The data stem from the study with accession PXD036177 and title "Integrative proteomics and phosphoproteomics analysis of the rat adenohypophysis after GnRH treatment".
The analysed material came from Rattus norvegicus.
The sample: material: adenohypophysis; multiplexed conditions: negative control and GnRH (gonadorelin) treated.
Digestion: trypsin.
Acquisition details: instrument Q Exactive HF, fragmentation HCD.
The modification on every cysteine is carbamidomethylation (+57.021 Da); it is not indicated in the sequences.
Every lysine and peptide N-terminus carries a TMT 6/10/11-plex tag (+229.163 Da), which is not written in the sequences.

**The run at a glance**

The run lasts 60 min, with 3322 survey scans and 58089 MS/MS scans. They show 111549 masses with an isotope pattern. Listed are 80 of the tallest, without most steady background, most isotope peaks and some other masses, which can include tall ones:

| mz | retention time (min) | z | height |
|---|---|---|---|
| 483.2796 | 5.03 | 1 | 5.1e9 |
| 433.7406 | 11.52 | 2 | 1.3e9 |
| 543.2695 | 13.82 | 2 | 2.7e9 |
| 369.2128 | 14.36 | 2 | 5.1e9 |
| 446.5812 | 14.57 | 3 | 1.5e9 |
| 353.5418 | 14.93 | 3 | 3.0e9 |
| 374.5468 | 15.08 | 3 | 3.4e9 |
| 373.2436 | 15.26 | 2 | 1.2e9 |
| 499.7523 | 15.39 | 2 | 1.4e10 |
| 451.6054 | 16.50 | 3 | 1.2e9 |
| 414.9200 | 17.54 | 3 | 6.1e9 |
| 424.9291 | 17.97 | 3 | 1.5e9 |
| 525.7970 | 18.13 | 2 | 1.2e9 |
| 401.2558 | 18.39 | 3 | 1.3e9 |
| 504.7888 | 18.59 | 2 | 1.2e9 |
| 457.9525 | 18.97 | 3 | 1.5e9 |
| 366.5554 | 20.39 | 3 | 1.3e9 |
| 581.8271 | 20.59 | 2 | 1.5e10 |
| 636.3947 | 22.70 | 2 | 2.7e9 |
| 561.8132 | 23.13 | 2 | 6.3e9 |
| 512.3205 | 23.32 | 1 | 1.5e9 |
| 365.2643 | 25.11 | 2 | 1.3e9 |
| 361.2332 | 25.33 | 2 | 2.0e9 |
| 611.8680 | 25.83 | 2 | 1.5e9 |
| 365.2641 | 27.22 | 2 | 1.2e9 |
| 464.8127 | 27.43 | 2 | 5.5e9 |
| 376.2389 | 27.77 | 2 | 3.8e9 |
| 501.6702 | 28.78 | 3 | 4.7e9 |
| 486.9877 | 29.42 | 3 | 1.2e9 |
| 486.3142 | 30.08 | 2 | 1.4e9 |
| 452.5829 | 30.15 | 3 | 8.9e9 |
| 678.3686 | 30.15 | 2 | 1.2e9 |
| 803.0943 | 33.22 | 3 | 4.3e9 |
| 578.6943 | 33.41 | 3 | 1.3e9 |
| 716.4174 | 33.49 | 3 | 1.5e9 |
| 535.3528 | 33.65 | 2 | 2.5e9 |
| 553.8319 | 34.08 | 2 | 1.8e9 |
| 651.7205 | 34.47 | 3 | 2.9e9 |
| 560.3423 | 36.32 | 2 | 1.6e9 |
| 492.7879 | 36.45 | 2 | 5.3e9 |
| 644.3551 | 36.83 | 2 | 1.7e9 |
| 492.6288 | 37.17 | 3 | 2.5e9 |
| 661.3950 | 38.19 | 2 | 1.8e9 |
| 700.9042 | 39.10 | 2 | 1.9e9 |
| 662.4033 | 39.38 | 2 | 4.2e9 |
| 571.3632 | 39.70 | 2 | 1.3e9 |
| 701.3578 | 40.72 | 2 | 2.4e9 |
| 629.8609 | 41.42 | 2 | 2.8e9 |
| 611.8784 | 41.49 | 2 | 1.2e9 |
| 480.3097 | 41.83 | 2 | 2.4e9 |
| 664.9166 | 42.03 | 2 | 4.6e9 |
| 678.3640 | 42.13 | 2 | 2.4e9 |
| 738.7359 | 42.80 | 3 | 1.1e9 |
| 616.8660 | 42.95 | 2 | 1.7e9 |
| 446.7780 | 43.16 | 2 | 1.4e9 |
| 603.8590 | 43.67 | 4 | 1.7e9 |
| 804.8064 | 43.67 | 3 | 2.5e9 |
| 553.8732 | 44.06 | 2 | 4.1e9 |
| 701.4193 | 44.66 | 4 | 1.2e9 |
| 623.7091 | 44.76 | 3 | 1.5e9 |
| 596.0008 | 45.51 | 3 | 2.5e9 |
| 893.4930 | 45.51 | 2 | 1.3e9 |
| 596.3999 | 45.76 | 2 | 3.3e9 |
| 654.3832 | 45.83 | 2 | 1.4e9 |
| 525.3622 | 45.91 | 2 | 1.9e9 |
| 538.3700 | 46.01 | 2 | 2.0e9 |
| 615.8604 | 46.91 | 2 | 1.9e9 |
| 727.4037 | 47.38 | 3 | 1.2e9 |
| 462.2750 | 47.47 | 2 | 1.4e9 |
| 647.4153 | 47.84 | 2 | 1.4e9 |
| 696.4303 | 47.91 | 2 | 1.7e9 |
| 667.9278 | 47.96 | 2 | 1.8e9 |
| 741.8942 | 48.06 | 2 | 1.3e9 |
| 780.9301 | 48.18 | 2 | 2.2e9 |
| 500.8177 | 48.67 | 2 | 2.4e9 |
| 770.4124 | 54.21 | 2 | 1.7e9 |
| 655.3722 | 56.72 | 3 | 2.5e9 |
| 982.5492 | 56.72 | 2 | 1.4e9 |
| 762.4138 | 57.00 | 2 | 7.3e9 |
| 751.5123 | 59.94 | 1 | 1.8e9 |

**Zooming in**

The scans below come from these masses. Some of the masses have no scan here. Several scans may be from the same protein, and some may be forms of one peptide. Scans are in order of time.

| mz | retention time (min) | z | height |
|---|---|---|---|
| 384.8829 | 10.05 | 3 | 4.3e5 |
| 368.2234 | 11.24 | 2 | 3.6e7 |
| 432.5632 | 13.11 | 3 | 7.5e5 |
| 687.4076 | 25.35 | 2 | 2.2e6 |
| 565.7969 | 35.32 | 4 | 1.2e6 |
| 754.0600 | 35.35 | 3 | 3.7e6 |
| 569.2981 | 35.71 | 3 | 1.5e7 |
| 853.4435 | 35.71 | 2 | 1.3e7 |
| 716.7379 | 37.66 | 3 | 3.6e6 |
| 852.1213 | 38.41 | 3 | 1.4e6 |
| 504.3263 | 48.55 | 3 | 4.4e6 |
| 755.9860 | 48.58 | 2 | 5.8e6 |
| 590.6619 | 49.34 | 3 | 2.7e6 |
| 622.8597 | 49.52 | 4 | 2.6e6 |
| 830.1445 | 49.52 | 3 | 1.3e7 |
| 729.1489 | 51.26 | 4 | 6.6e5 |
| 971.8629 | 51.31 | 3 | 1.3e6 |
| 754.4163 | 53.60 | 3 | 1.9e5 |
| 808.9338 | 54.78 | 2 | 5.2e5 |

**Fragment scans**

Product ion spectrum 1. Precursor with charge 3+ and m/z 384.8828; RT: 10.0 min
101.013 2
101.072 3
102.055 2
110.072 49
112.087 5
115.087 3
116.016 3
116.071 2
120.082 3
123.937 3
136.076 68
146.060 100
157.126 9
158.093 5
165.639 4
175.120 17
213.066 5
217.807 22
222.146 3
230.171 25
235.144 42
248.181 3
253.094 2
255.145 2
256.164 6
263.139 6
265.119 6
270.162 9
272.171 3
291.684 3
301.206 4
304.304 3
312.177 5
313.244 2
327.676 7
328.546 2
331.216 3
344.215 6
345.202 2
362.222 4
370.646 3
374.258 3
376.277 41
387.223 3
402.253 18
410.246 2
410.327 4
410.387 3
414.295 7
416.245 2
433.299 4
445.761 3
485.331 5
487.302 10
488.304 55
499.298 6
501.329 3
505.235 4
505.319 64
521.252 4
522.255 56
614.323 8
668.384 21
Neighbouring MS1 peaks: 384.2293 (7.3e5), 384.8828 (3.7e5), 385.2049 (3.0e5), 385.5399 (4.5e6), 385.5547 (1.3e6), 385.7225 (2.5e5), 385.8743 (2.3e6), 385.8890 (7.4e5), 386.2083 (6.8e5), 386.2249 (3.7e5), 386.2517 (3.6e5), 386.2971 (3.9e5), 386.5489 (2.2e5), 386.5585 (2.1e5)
Fragment annotation:
110.072 immonium H
112.087 immonium R-NH3
158.093 y1-NH3
175.120 y1
230.171 whole tag
255.145 y2-NH3
270.162 b3++
272.171 y2
327.676 b4++
331.216 b1
374.258 a2
402.253 b2
499.298 y5
614.323 y6
Possible peptides:
  TAHDIGGPR: high
Source protein: Probable ATP-dependent RNA helicase DDX20 (Ddx20, F1MAM8)

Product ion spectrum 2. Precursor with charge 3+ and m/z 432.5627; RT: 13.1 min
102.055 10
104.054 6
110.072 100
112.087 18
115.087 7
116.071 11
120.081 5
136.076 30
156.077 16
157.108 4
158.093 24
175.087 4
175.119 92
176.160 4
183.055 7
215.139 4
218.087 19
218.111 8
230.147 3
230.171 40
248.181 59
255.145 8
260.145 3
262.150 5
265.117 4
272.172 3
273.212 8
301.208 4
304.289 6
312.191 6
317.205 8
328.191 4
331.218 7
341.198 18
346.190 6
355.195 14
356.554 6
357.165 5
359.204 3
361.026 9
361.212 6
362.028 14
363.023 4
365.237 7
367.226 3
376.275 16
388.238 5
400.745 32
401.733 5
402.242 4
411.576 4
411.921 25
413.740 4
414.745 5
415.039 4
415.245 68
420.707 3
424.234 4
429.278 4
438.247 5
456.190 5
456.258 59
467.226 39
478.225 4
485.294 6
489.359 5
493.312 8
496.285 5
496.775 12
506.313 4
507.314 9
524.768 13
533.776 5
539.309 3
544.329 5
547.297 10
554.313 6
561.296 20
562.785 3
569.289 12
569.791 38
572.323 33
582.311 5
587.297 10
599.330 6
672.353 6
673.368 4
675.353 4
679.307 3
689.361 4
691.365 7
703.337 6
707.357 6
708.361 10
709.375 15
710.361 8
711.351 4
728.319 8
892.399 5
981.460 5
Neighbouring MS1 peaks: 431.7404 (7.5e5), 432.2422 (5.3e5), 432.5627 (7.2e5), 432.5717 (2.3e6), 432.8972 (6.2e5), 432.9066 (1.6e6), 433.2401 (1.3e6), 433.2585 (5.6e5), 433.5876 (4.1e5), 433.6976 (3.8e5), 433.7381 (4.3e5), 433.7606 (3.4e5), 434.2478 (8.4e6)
Fragment annotation:
104.054 immonium M
110.072 immonium H
112.087 immonium R-NH3
157.108 y1-H2O
158.093 y1-NH3
175.119 y1
230.171 whole tag
255.145 y2-NH3
272.172 y2
331.218 b1
346.190 b5-H2O++
355.195 b5++
359.204 y3
438.247 y4-H2O
456.258 y4
485.294 b3
544.329 a4
554.313 b4-H2O
569.289 y5-H2O
572.323 b4
587.297 y5
691.365 b5-H2O
709.375 b5
Possible peptides:
  TPGSHMPSPR: very high
Source protein: Probable ATP-dependent RNA helicase DDX20 (Ddx20, F1MAM8)

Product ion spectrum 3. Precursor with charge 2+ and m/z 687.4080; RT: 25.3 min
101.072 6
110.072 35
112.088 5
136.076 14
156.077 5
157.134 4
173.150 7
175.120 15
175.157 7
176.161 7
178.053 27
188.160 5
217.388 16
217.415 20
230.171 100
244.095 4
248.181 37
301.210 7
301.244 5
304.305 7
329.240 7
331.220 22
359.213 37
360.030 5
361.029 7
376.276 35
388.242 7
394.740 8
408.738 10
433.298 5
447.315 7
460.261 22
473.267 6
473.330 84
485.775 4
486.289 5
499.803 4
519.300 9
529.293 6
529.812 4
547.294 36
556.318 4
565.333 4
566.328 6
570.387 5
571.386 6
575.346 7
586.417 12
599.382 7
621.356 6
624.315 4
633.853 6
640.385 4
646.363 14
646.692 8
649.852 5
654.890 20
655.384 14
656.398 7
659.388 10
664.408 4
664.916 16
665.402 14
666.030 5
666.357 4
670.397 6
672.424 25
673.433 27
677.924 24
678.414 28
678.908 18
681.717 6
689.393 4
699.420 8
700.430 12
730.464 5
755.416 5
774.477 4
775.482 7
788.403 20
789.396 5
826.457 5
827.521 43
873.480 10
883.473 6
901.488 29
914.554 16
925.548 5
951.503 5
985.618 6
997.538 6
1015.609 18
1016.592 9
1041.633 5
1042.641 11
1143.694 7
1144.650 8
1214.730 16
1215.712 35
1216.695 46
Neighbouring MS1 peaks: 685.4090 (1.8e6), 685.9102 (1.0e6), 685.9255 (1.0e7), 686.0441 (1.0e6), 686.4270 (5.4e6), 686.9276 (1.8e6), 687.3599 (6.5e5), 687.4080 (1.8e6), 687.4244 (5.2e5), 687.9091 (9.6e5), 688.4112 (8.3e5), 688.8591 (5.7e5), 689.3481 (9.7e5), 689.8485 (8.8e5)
Fragment annotation:
230.171 whole tag
331.220 a1
359.213 b1
376.276 y1
460.261 b2
473.330 y2
519.300 a3
547.294 b3
586.417 y3
730.464 y5
788.403 b6
827.521 y6
883.473 b7-H2O
901.488 b7
914.554 y7
1015.609 y8
Possible peptides:
  ETSPGSLPK: very high
Source protein: Probable ATP-dependent RNA helicase DDX20 (Ddx20, F1MAM8)

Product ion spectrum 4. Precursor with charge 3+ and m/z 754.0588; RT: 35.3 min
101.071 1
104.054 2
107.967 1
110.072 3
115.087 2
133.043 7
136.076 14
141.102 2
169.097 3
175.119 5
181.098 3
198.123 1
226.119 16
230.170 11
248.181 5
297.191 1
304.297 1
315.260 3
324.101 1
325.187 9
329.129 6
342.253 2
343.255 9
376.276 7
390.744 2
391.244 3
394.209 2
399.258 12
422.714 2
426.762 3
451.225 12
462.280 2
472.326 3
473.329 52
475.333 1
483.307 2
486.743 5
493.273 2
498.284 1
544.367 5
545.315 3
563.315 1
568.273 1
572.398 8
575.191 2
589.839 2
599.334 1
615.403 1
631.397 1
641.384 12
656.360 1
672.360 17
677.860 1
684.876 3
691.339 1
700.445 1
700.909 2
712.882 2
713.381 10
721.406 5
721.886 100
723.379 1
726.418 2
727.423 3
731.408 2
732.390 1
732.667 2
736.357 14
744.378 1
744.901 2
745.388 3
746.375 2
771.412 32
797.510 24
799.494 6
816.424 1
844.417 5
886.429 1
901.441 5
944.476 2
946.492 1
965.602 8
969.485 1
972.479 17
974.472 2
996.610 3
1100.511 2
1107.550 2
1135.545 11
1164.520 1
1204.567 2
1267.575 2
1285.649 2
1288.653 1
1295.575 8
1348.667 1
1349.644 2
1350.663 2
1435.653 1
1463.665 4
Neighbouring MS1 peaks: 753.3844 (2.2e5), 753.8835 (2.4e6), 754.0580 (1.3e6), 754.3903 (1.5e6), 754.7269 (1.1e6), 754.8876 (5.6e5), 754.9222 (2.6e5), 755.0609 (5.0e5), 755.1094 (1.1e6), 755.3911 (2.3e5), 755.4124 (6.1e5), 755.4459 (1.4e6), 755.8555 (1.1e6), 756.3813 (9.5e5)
Fragment annotation:
101.071 immonium Q
104.054 immonium M
133.043 immonium C(cam)
136.076 immonium Y
230.170 whole tag
325.187 int. PQV
329.129 int. CPA
376.276 y1
390.744 y5-NH3++
394.209 int. PAPQ
399.258 y5++
473.329 y2
483.307 y7++
498.284 b3
563.315 y8++
572.398 y3
599.334 b4
656.360 b5
713.381 b6
797.510 y5
816.424 a7
844.417 b7
901.441 b8
965.602 y7
972.479 b9
1107.550 a10
1135.545 b10
1267.575 a11
1295.575 b11
1463.665 b13
Possible peptides:
  GPNTGGMGAYCPAPQVPK: very high
Source protein: Trifunctional purine biosynthetic protein adenosine-3 (Gart, A6JLG8)
Probably co-isolated: LMM(+15.99)DPLSGQNR (2+), giving y1 175.119, b4 736.357, y7 771.412, b6 946.492, y10 1164.520

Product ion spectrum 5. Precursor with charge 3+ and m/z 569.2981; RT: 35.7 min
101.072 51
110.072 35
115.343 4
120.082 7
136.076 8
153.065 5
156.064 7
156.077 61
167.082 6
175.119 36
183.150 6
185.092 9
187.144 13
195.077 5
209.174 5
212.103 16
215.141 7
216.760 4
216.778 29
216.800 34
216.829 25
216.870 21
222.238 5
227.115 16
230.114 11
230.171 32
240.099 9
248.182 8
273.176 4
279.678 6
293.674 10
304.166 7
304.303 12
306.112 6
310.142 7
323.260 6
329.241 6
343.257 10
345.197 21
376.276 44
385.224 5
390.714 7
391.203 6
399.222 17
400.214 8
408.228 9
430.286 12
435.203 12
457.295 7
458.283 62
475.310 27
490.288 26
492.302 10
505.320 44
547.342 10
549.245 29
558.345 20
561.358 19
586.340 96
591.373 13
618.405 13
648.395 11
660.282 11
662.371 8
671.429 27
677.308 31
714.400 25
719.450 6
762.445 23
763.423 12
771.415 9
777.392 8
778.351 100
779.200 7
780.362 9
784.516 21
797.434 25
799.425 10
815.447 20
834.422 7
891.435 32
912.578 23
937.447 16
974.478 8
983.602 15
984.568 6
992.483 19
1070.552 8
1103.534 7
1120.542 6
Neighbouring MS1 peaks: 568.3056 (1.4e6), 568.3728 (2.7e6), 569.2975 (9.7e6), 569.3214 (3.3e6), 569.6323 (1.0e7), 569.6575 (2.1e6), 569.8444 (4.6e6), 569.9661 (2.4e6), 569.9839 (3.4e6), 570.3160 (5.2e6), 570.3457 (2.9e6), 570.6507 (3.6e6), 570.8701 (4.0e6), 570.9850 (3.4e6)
Fragment annotation:
101.072 immonium Q
175.119 y1
230.171 whole tag
304.166 y2
345.197 b1
430.286 a2
435.203 y3
458.283 b2
549.245 y4
558.345 a3
586.340 b3
660.282 y5-NH3
677.308 y5
714.400 b4
778.351 y6
797.434 b5-H2O
815.447 b5
891.435 y7
974.478 y8-H2O
992.483 y8
1120.542 y9
Possible peptides:
  DIQQTLTQNMER: very high
Source protein: Exportin-5 (Xpo5, A0A8I6AKL8)

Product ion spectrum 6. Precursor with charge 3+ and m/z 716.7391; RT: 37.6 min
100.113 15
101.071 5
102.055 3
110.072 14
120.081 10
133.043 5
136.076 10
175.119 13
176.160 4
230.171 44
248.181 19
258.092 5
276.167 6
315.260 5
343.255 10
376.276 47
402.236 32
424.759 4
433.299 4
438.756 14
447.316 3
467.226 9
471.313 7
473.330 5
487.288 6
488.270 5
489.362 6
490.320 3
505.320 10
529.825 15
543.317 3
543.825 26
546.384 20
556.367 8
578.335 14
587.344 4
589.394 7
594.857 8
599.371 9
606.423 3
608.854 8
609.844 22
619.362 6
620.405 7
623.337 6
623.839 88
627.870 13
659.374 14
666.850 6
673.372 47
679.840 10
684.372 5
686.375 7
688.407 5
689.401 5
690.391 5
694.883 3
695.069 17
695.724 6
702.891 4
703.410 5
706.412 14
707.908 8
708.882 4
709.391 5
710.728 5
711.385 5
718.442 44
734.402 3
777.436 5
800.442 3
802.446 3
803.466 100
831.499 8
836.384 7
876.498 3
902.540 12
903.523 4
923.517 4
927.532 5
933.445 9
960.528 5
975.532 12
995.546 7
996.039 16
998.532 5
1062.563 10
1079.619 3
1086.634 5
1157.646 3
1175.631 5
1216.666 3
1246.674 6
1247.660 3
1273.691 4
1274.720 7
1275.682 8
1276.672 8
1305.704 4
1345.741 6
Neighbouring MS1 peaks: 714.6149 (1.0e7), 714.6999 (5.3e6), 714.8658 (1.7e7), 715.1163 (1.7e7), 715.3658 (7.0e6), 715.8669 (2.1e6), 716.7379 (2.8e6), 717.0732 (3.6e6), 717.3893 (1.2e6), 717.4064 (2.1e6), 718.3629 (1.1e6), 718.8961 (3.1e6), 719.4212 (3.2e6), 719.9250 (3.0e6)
Fragment annotation:
102.055 immonium E
133.043 immonium C(cam)
230.171 whole tag
258.092 int. CP
376.276 y1
402.236 y5++
438.756 b3++
487.288 b4++
489.362 y2
543.825 b5++
546.384 y3
623.839 b6++
673.372 b7++
688.407 y4-H2O
706.412 y4
710.728 precursor-H2O+++
803.466 y5
876.498 b3
902.540 y6
1062.563 y7
1086.634 b5
1246.674 b6
1345.741 b7
Possible peptides:
  EKCPICVPCGLK: very high
Source protein: Exportin-5 (Xpo5, A0A8I6AKL8)

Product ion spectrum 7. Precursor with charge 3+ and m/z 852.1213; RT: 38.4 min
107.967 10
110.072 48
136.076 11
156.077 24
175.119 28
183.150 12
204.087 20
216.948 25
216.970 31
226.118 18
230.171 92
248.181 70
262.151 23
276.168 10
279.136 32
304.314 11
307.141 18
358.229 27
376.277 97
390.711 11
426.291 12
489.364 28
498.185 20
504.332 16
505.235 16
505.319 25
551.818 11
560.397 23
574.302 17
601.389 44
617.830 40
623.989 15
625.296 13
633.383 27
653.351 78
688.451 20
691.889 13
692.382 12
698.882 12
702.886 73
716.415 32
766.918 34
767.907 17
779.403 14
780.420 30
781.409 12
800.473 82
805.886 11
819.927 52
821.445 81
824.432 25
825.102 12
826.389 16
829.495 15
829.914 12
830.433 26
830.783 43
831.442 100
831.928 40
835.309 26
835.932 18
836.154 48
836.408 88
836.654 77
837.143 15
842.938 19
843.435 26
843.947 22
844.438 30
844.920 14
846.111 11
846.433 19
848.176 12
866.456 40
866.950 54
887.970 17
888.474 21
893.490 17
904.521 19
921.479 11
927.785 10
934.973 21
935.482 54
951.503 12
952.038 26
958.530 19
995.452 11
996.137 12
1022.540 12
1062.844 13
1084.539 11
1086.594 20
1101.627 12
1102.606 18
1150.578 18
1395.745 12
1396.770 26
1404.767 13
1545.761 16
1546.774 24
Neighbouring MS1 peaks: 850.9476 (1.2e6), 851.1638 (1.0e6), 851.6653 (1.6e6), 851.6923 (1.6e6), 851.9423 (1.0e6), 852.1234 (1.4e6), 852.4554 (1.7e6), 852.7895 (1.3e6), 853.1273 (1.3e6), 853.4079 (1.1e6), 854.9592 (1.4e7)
Fragment annotation:
230.171 whole tag
376.277 y1
390.711 y4++
505.319 y2
617.830 b7++
633.383 y3
653.351 b8++
702.886 b9++
716.415 y4-CH4SO
766.918 b10++
780.420 y4
829.495 y5-CH4SO
831.442 b11++
846.111 precursor-H2O+++
846.433 precursor-NH3+++
887.970 b12++
888.474 b12++ M+1
893.490 y5
1022.540 y6
1150.578 y7
1404.767 b9
Possible peptides:
  SKAEACEAVQEIM(+15.99)QEK: very high
Source protein: Trifunctional purine biosynthetic protein adenosine-3 (Gart, A6JLG8)

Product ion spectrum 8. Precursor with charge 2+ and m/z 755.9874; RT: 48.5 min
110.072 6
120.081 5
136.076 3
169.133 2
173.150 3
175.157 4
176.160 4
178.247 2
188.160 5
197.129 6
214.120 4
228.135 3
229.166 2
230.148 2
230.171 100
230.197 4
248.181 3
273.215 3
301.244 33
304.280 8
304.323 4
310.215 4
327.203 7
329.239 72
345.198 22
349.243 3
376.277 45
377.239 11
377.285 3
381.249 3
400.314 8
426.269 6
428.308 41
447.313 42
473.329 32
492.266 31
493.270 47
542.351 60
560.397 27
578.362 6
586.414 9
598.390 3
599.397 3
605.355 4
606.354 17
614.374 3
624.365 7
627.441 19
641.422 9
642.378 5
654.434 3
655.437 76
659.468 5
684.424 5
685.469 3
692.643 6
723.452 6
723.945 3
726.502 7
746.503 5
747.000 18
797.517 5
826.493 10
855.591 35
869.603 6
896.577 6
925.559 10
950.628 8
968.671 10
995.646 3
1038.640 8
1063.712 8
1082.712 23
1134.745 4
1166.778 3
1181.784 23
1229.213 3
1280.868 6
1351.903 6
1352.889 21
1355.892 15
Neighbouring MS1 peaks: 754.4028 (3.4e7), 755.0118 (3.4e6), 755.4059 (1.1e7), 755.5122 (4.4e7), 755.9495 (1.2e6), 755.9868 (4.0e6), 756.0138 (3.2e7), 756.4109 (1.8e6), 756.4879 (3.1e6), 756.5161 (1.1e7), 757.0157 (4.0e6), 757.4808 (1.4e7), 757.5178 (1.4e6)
Fragment annotation:
230.171 whole tag
345.198 b1
376.277 y1
473.329 y2
586.414 y3
826.493 b6
869.603 y6
925.559 b7
1038.640 b8
1166.778 y9
Possible peptides:
  DPSLLAVIPK: high
Source protein: Exportin-5 (Xpo5, A0A8I6AKL8)

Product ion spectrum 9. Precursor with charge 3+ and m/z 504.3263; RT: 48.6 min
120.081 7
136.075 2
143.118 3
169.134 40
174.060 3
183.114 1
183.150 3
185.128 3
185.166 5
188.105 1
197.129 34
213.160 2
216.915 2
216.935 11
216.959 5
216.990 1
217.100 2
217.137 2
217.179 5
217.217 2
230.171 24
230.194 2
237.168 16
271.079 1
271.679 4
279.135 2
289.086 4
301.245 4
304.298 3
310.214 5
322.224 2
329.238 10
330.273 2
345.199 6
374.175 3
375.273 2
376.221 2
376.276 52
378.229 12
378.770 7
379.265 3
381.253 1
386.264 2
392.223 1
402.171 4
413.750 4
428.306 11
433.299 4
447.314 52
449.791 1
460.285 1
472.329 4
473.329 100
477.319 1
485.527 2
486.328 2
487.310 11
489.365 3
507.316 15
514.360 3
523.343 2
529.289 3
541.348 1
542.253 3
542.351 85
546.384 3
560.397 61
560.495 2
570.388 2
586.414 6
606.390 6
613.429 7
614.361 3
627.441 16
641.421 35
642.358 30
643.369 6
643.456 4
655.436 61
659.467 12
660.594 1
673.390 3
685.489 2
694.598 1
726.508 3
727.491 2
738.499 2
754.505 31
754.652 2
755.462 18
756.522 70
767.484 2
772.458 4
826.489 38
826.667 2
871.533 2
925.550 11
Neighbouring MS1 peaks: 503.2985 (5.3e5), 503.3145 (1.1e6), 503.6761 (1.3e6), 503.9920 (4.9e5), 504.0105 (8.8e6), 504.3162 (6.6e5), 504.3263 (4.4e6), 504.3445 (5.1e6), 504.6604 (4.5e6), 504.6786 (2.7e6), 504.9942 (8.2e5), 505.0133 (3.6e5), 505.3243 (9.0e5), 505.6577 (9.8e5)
Same neutral mass as scan 8, in a different charge state and at about the same time. The peaks in common include scan 8's b1, b6, b7, y1, y2 and y3.
Fragment annotation:
230.171 whole tag
237.168 y2++
310.214 int. VIP
345.199 b1
376.276 y1
378.770 y5++
381.253 int. AVIP
473.329 y2
529.289 b3
586.414 y3
685.489 y4
755.462 b5
756.522 y5
826.489 b6
925.550 b7
Possible peptides:
  DPSLLAVIPK: very high
Source protein: Exportin-5 (Xpo5, A0A8I6AKL8)

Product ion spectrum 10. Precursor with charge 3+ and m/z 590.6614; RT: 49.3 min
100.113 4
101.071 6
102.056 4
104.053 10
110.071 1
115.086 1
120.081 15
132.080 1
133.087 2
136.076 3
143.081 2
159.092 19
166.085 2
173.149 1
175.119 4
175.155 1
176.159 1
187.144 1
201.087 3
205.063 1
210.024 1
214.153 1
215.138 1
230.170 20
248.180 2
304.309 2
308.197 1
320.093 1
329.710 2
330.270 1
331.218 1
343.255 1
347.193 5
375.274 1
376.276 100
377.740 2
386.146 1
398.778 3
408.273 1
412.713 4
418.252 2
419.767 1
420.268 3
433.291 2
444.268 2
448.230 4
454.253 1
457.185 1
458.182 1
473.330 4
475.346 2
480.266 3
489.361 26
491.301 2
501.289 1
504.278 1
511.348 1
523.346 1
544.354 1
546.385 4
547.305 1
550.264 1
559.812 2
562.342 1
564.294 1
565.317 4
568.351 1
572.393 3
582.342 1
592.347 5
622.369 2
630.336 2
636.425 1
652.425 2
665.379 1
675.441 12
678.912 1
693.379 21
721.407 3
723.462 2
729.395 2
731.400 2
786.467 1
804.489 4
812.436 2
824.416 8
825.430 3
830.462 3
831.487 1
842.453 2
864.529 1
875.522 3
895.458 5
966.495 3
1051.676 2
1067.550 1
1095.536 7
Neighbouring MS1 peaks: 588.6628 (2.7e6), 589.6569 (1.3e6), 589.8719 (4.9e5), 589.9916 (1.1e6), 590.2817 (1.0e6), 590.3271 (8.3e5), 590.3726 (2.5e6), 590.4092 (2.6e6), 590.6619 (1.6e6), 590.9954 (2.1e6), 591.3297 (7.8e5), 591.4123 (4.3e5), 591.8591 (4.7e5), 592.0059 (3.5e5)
Fragment annotation:
101.071 immonium Q
102.056 immonium E
104.053 immonium M
115.086 int. AA-CO
120.081 immonium F
143.081 int. AA
159.092 immonium W
201.087 int. AE
230.170 whole tag
329.710 y3-NH3++
331.218 b1
376.276 y1
418.252 b2
489.361 y2
547.305 b3-H2O
565.317 b3
665.379 a4
675.441 y3
693.379 b4
786.467 y4-H2O
804.489 y4
824.416 b5
875.522 y5
895.458 b6
966.495 b7
1095.536 b8
Possible peptides:
  TSFQMAAEWLK: very high
Source protein: Exportin-5 (Xpo5, A0A8I6AKL8)

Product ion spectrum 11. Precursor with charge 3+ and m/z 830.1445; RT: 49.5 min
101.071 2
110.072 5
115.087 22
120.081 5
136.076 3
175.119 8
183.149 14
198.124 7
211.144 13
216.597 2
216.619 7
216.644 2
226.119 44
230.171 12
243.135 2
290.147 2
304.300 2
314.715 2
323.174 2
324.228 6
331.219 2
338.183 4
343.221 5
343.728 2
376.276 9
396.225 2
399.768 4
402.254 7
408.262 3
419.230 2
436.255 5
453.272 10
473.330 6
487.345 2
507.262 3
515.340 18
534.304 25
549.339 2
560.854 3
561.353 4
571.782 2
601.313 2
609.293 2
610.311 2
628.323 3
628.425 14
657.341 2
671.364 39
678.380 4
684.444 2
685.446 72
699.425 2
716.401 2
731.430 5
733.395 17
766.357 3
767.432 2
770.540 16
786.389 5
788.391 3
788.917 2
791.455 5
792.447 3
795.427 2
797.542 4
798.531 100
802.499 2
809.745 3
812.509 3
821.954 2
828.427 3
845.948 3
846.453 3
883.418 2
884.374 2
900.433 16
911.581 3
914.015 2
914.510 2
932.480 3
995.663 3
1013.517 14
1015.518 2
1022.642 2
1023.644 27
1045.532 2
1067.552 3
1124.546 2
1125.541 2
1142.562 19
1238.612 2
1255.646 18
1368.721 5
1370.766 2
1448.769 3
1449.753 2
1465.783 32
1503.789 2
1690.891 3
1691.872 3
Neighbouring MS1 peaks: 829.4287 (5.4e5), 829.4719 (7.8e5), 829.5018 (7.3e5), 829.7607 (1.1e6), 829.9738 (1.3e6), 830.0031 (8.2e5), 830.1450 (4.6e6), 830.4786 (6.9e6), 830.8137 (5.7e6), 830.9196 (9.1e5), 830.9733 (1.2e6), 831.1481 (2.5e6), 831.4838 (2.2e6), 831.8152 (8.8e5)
Fragment annotation:
101.071 immonium Q
110.072 immonium H
136.076 immonium Y
175.119 y1
183.149 int. LP-CO
198.124 int. PQ-CO
211.144 int. LP
226.119 int. PQ
230.171 whole tag
243.135 int. LE
323.174 int. PQP
324.228 int. PLL
331.219 b1
338.183 y2
396.225 int. GLPQ
402.254 b2
436.255 int. LPQP
453.272 int. PLLE
487.345 a3
507.262 y8++
515.340 b3
534.304 y4
549.339 int. PQPLL
571.782 y9++
628.323 y10++
628.425 b4
671.364 y5
678.380 int. PQPLLE
685.446 b5
733.395 y12++
770.540 a6
786.389 y6
788.917 y13-NH3++
798.531 b6
845.948 y14++
846.453 y14++ M+1
900.433 y7
1013.517 y8
1023.644 b8
1124.546 y9-H2O
1125.541 y9-NH3
1142.562 y9
1238.612 y10-NH3
1255.646 y10
1368.721 y11
1465.783 y12
1690.891 y14
Possible peptides:
  TAILGLPQPLLEINDHPVYR: very high
Source protein: Exportin-5 (Xpo5, A0A8I6AKL8)

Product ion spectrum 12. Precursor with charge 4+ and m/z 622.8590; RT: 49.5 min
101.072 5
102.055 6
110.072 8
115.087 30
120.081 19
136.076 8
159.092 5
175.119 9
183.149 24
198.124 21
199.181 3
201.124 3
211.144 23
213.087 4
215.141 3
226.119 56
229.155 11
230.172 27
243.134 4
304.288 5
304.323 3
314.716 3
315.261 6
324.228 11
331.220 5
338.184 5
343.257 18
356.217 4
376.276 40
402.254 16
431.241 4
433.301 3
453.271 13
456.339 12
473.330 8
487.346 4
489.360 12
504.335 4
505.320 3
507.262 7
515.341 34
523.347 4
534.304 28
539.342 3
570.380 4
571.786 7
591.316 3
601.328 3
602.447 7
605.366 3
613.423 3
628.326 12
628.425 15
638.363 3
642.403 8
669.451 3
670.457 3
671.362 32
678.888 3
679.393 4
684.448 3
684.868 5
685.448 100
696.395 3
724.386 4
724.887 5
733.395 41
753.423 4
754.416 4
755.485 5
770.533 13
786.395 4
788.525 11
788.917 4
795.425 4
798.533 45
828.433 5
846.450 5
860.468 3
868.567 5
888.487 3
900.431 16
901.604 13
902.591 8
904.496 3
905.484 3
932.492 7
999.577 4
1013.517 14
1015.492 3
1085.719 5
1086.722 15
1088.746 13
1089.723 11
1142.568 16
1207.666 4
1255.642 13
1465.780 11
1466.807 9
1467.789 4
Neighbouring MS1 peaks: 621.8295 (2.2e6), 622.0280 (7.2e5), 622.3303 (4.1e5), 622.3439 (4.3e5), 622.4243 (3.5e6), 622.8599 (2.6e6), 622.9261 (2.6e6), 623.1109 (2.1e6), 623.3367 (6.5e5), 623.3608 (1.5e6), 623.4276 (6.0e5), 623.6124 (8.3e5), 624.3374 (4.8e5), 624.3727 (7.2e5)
Same neutral mass as scan 11, at another charge and at about the same time. The peaks in common include scan 11's y8, y8++, y9, y9++, y10, y10++, y12 and y12++.
Fragment annotation:
101.072 immonium Q
102.055 immonium E
110.072 immonium H
136.076 immonium Y
175.119 y1
183.149 int. LP-CO
198.124 int. PQ-CO
211.144 int. LP
215.141 int. LE-CO
226.119 int. PQ
230.172 whole tag
243.134 int. LE
324.228 int. PLL
331.220 b1
338.184 y2
356.217 int. LLE
402.254 b2
453.271 int. PLLE
487.346 a3
507.262 y8++
515.341 b3
534.304 y4
571.786 y9++
628.326 y10++
628.425 b4
671.362 y5
684.868 y11++
685.448 b5
696.395 y18+++
724.386 y12-H2O++
724.887 y12-NH3++
733.395 y12++
770.533 a6
786.395 y6
788.917 y13-NH3++
798.533 b6
900.431 y7
1013.517 y8
1142.568 y9
1255.642 y10
1465.780 y12
Possible peptides:
  TAILGLPQPLLEINDHPVYR: very high
Source protein: Exportin-5 (Xpo5, A0A8I6AKL8)

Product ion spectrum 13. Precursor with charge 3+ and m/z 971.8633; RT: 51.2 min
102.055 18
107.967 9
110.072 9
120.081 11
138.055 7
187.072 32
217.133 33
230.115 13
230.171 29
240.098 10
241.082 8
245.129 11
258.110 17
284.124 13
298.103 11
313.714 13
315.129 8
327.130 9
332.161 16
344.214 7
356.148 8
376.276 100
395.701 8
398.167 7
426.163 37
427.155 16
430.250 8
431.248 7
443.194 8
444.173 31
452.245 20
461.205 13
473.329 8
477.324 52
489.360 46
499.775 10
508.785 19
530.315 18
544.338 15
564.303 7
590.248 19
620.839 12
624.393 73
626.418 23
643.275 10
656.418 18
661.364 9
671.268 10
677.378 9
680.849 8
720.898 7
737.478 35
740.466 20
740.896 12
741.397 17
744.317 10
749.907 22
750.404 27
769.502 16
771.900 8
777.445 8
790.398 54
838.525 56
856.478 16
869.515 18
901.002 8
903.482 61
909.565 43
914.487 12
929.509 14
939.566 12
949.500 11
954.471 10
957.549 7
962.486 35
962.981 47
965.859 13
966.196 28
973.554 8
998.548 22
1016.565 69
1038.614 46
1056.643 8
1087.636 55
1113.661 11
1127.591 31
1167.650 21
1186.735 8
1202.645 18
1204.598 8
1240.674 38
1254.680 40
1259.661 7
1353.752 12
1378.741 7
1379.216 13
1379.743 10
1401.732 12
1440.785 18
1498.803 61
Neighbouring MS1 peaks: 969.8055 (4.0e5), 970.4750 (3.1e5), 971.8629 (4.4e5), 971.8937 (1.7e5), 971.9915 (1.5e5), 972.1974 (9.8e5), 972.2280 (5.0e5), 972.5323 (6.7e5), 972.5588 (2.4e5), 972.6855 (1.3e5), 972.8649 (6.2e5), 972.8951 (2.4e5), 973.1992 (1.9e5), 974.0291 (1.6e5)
Fragment annotation:
102.055 immonium E
110.072 immonium H
230.171 whole tag
313.714 y3++
344.214 b1
376.276 y1
431.248 b2
489.360 y2
499.775 y6++
530.315 b3
564.303 y7++
620.839 y8++
626.418 y3
661.364 b4
677.378 y9++
720.898 y10++
740.466 y4
777.445 y11++
790.398 b5
856.478 y13++
869.515 y5
903.482 b6
949.500 y15++
965.859 precursor-H2O+++
966.196 precursor-NH3+++
998.548 y6
1016.565 b7
1127.591 y7
1202.645 b9
1204.598 b20-NH3++
1240.674 y8
1259.661 b10
1353.752 y9
1440.785 y10
Possible peptides:
  NSVMELIAN(+0.98)GTLSILEEENHIK: very high
Source protein: Exportin-5 (Xpo5, A0A8I6AKL8)

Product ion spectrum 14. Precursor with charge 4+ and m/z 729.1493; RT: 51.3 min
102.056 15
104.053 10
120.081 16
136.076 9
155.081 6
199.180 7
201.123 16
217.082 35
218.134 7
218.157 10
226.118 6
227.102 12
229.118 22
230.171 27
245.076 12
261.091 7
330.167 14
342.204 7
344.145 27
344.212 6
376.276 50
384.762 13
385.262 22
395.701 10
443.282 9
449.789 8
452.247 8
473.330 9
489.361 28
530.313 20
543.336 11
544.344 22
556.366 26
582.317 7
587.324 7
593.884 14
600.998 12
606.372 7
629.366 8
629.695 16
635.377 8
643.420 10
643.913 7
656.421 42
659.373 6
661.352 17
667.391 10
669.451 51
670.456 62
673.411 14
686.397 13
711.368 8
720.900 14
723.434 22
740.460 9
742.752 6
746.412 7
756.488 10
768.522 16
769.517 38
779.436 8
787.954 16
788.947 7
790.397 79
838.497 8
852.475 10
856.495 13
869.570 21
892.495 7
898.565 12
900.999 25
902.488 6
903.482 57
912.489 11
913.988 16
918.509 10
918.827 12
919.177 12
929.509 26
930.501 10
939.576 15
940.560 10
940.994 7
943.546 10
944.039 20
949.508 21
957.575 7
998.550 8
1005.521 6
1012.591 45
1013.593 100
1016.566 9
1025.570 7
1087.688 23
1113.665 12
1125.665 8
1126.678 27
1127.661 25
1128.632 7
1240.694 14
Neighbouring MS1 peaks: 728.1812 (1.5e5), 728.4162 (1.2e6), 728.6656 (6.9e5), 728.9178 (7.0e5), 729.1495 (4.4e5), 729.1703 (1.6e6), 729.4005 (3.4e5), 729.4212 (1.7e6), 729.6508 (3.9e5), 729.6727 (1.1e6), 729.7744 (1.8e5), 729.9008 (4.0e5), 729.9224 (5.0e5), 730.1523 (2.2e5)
Same neutral mass as scan 13, in a different charge state and at about the same time. Shared peaks include scan 13's b6, b7, y1, y2, y4, y6, y10++ and y15++.
Fragment annotation:
102.056 immonium E
104.053 immonium M
230.171 whole tag
344.212 b1
376.276 y1
489.361 y2
530.313 b3
661.352 b4
720.900 y10++
723.434 y4-NH3
740.460 y4
790.397 b5
852.475 y5-NH3
903.482 b6
913.988 y14++
940.994 y15-NH3++
949.508 y15++
998.550 y6
1016.566 b7
Possible peptides:
  NSVMELIAN(+0.98)GTLSILEEENHIK: high
Source protein: Exportin-5 (Xpo5, A0A8I6AKL8)

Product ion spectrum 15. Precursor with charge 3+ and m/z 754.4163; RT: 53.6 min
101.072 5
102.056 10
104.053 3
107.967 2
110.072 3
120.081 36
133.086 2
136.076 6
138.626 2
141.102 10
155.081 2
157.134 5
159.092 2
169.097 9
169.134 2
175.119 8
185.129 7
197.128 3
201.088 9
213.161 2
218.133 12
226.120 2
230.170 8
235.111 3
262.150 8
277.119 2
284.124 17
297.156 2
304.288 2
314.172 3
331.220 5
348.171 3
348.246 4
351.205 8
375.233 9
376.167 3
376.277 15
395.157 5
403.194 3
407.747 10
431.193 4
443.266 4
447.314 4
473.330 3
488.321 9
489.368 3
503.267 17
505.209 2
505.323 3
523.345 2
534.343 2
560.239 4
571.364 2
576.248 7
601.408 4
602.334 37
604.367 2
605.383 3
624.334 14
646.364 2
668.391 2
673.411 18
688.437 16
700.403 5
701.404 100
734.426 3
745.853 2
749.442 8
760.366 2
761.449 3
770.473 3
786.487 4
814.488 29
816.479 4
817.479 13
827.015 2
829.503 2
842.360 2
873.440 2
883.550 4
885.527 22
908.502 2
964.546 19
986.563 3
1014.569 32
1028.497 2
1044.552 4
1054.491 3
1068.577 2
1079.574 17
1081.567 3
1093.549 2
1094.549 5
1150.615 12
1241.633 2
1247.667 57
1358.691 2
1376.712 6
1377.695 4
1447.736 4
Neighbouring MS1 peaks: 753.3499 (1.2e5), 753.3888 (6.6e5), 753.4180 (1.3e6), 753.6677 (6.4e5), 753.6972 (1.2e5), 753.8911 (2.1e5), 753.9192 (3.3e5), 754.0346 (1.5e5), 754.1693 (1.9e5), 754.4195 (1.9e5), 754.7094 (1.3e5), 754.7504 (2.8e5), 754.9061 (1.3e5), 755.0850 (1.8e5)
Fragment annotation:
102.056 immonium E
120.081 immonium F
141.102 int. PA-CO
157.134 int. LA-CO
169.097 int. PA
175.119 y1
185.129 int. LA
201.088 int. AE
213.161 int. VL
230.170 whole tag
262.150 y2
277.119 int. FE
284.124 int. PAD
314.172 int. DVV
331.220 b1
375.233 y3
431.193 int. PADF
488.321 y4
503.267 b3
560.239 int. PADFE
601.408 y5
602.334 b4
624.334 y11++
673.411 a5
688.437 y6
701.404 b5
814.488 b6
817.479 y7
885.527 b7
964.546 y8
1014.569 b8
1079.574 y9
1150.615 y10
1247.667 y11
1358.691 y12-H2O
1376.712 y12
1447.736 y13
Possible peptides:
  TGDVVLAEPADFESLLLSR: very high
Source protein: Probable ATP-dependent RNA helicase DDX20 (Ddx20, F1MAM8)

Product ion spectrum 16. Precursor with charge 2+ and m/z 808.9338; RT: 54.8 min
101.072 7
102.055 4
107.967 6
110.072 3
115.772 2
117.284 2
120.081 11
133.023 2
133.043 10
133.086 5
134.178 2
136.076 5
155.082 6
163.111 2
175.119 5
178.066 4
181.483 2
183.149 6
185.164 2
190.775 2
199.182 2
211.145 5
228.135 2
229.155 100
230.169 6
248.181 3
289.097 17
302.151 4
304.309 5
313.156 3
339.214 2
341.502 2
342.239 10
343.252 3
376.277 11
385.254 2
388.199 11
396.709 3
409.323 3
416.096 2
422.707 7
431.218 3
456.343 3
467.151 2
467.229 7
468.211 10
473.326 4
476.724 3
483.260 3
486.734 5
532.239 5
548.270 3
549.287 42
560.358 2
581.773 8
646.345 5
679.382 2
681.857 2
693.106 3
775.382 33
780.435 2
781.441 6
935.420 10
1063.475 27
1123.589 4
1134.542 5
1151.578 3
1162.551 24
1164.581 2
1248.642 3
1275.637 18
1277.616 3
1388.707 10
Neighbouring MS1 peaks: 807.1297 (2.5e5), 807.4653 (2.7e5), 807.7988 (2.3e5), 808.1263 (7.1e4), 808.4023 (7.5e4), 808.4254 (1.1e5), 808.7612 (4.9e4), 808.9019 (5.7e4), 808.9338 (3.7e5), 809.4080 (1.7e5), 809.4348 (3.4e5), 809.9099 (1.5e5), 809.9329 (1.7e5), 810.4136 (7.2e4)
Fragment annotation:
101.072 immonium Q
102.055 immonium E
120.081 immonium F
133.043 immonium C(cam)
211.145 y2-H2O
228.135 int. QV
229.155 y2
230.169 whole tag
289.097 int. CQ
342.239 y3
549.287 b3
646.345 b4
775.382 b5
935.420 b6
1063.475 b7
1134.542 a8
1162.551 b8
1275.637 b9
1388.707 b10
Possible peptides:
  FGDPECQVILPL: very high
Source protein: Trifunctional purine biosynthetic protein adenosine-3 (Gart, A6JLG8)

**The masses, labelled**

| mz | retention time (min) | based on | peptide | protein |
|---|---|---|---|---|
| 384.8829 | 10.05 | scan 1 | TAHDIGGPR | Ddx20 |
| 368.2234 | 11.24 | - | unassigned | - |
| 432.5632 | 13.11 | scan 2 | TPGSHMPSPR | Ddx20 |
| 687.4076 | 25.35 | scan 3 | ETSPGSLPK | Ddx20 |
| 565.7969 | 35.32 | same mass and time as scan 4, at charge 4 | GPNTGGMGAYCPAPQVPK | Gart |
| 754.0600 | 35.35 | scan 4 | GPNTGGMGAYCPAPQVPK | Gart |
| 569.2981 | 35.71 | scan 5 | DIQQTLTQNMER | Xpo5 |
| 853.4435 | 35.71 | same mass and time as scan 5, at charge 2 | DIQQTLTQNMER | Xpo5 |
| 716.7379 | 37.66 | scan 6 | EKCPICVPCGLK | Xpo5 |
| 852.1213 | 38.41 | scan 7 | SKAEACEAVQEIM(+15.99)QEK | Gart |
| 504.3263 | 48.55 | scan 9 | DPSLLAVIPK | Xpo5 |
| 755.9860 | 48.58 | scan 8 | DPSLLAVIPK | Xpo5 |
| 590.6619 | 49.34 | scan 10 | TSFQMAAEWLK | Xpo5 |
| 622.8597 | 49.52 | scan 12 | TAILGLPQPLLEINDHPVYR | Xpo5 |
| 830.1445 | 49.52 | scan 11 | TAILGLPQPLLEINDHPVYR | Xpo5 |
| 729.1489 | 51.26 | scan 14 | NSVMELIAN(+0.98)GTLSILEEENHIK | Xpo5 |
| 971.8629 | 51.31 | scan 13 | NSVMELIAN(+0.98)GTLSILEEENHIK | Xpo5 |
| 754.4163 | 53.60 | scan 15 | TGDVVLAEPADFESLLLSR | Ddx20 |
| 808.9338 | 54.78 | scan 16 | FGDPECQVILPL | Gart |

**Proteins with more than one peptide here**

- Scans 1, 2, 3 and 15: 4 peptides of Probable ATP-dependent RNA helicase DDX20 (Ddx20, F1MAM8). These scans cover residues 42-50, 53-71, 488-497 and 566-574 of its 824 residues.
- Scans 4, 7 and 16: 3 peptides of Trifunctional purine biosynthetic protein adenosine-3 (Gart, A6JLG8). These scans cover residues 163-178, 227-244 and 293-304 of its 1010 residues.
- Scans 5, 6, 8, 9, 10, 11, 12, 13 and 14: 6 peptides of Exportin-5 (Xpo5, A0A8I6AKL8). These scans cover residues 42-53, 92-113, 177-188, 387-396, 474-484 and 828-847 of its 1221 residues.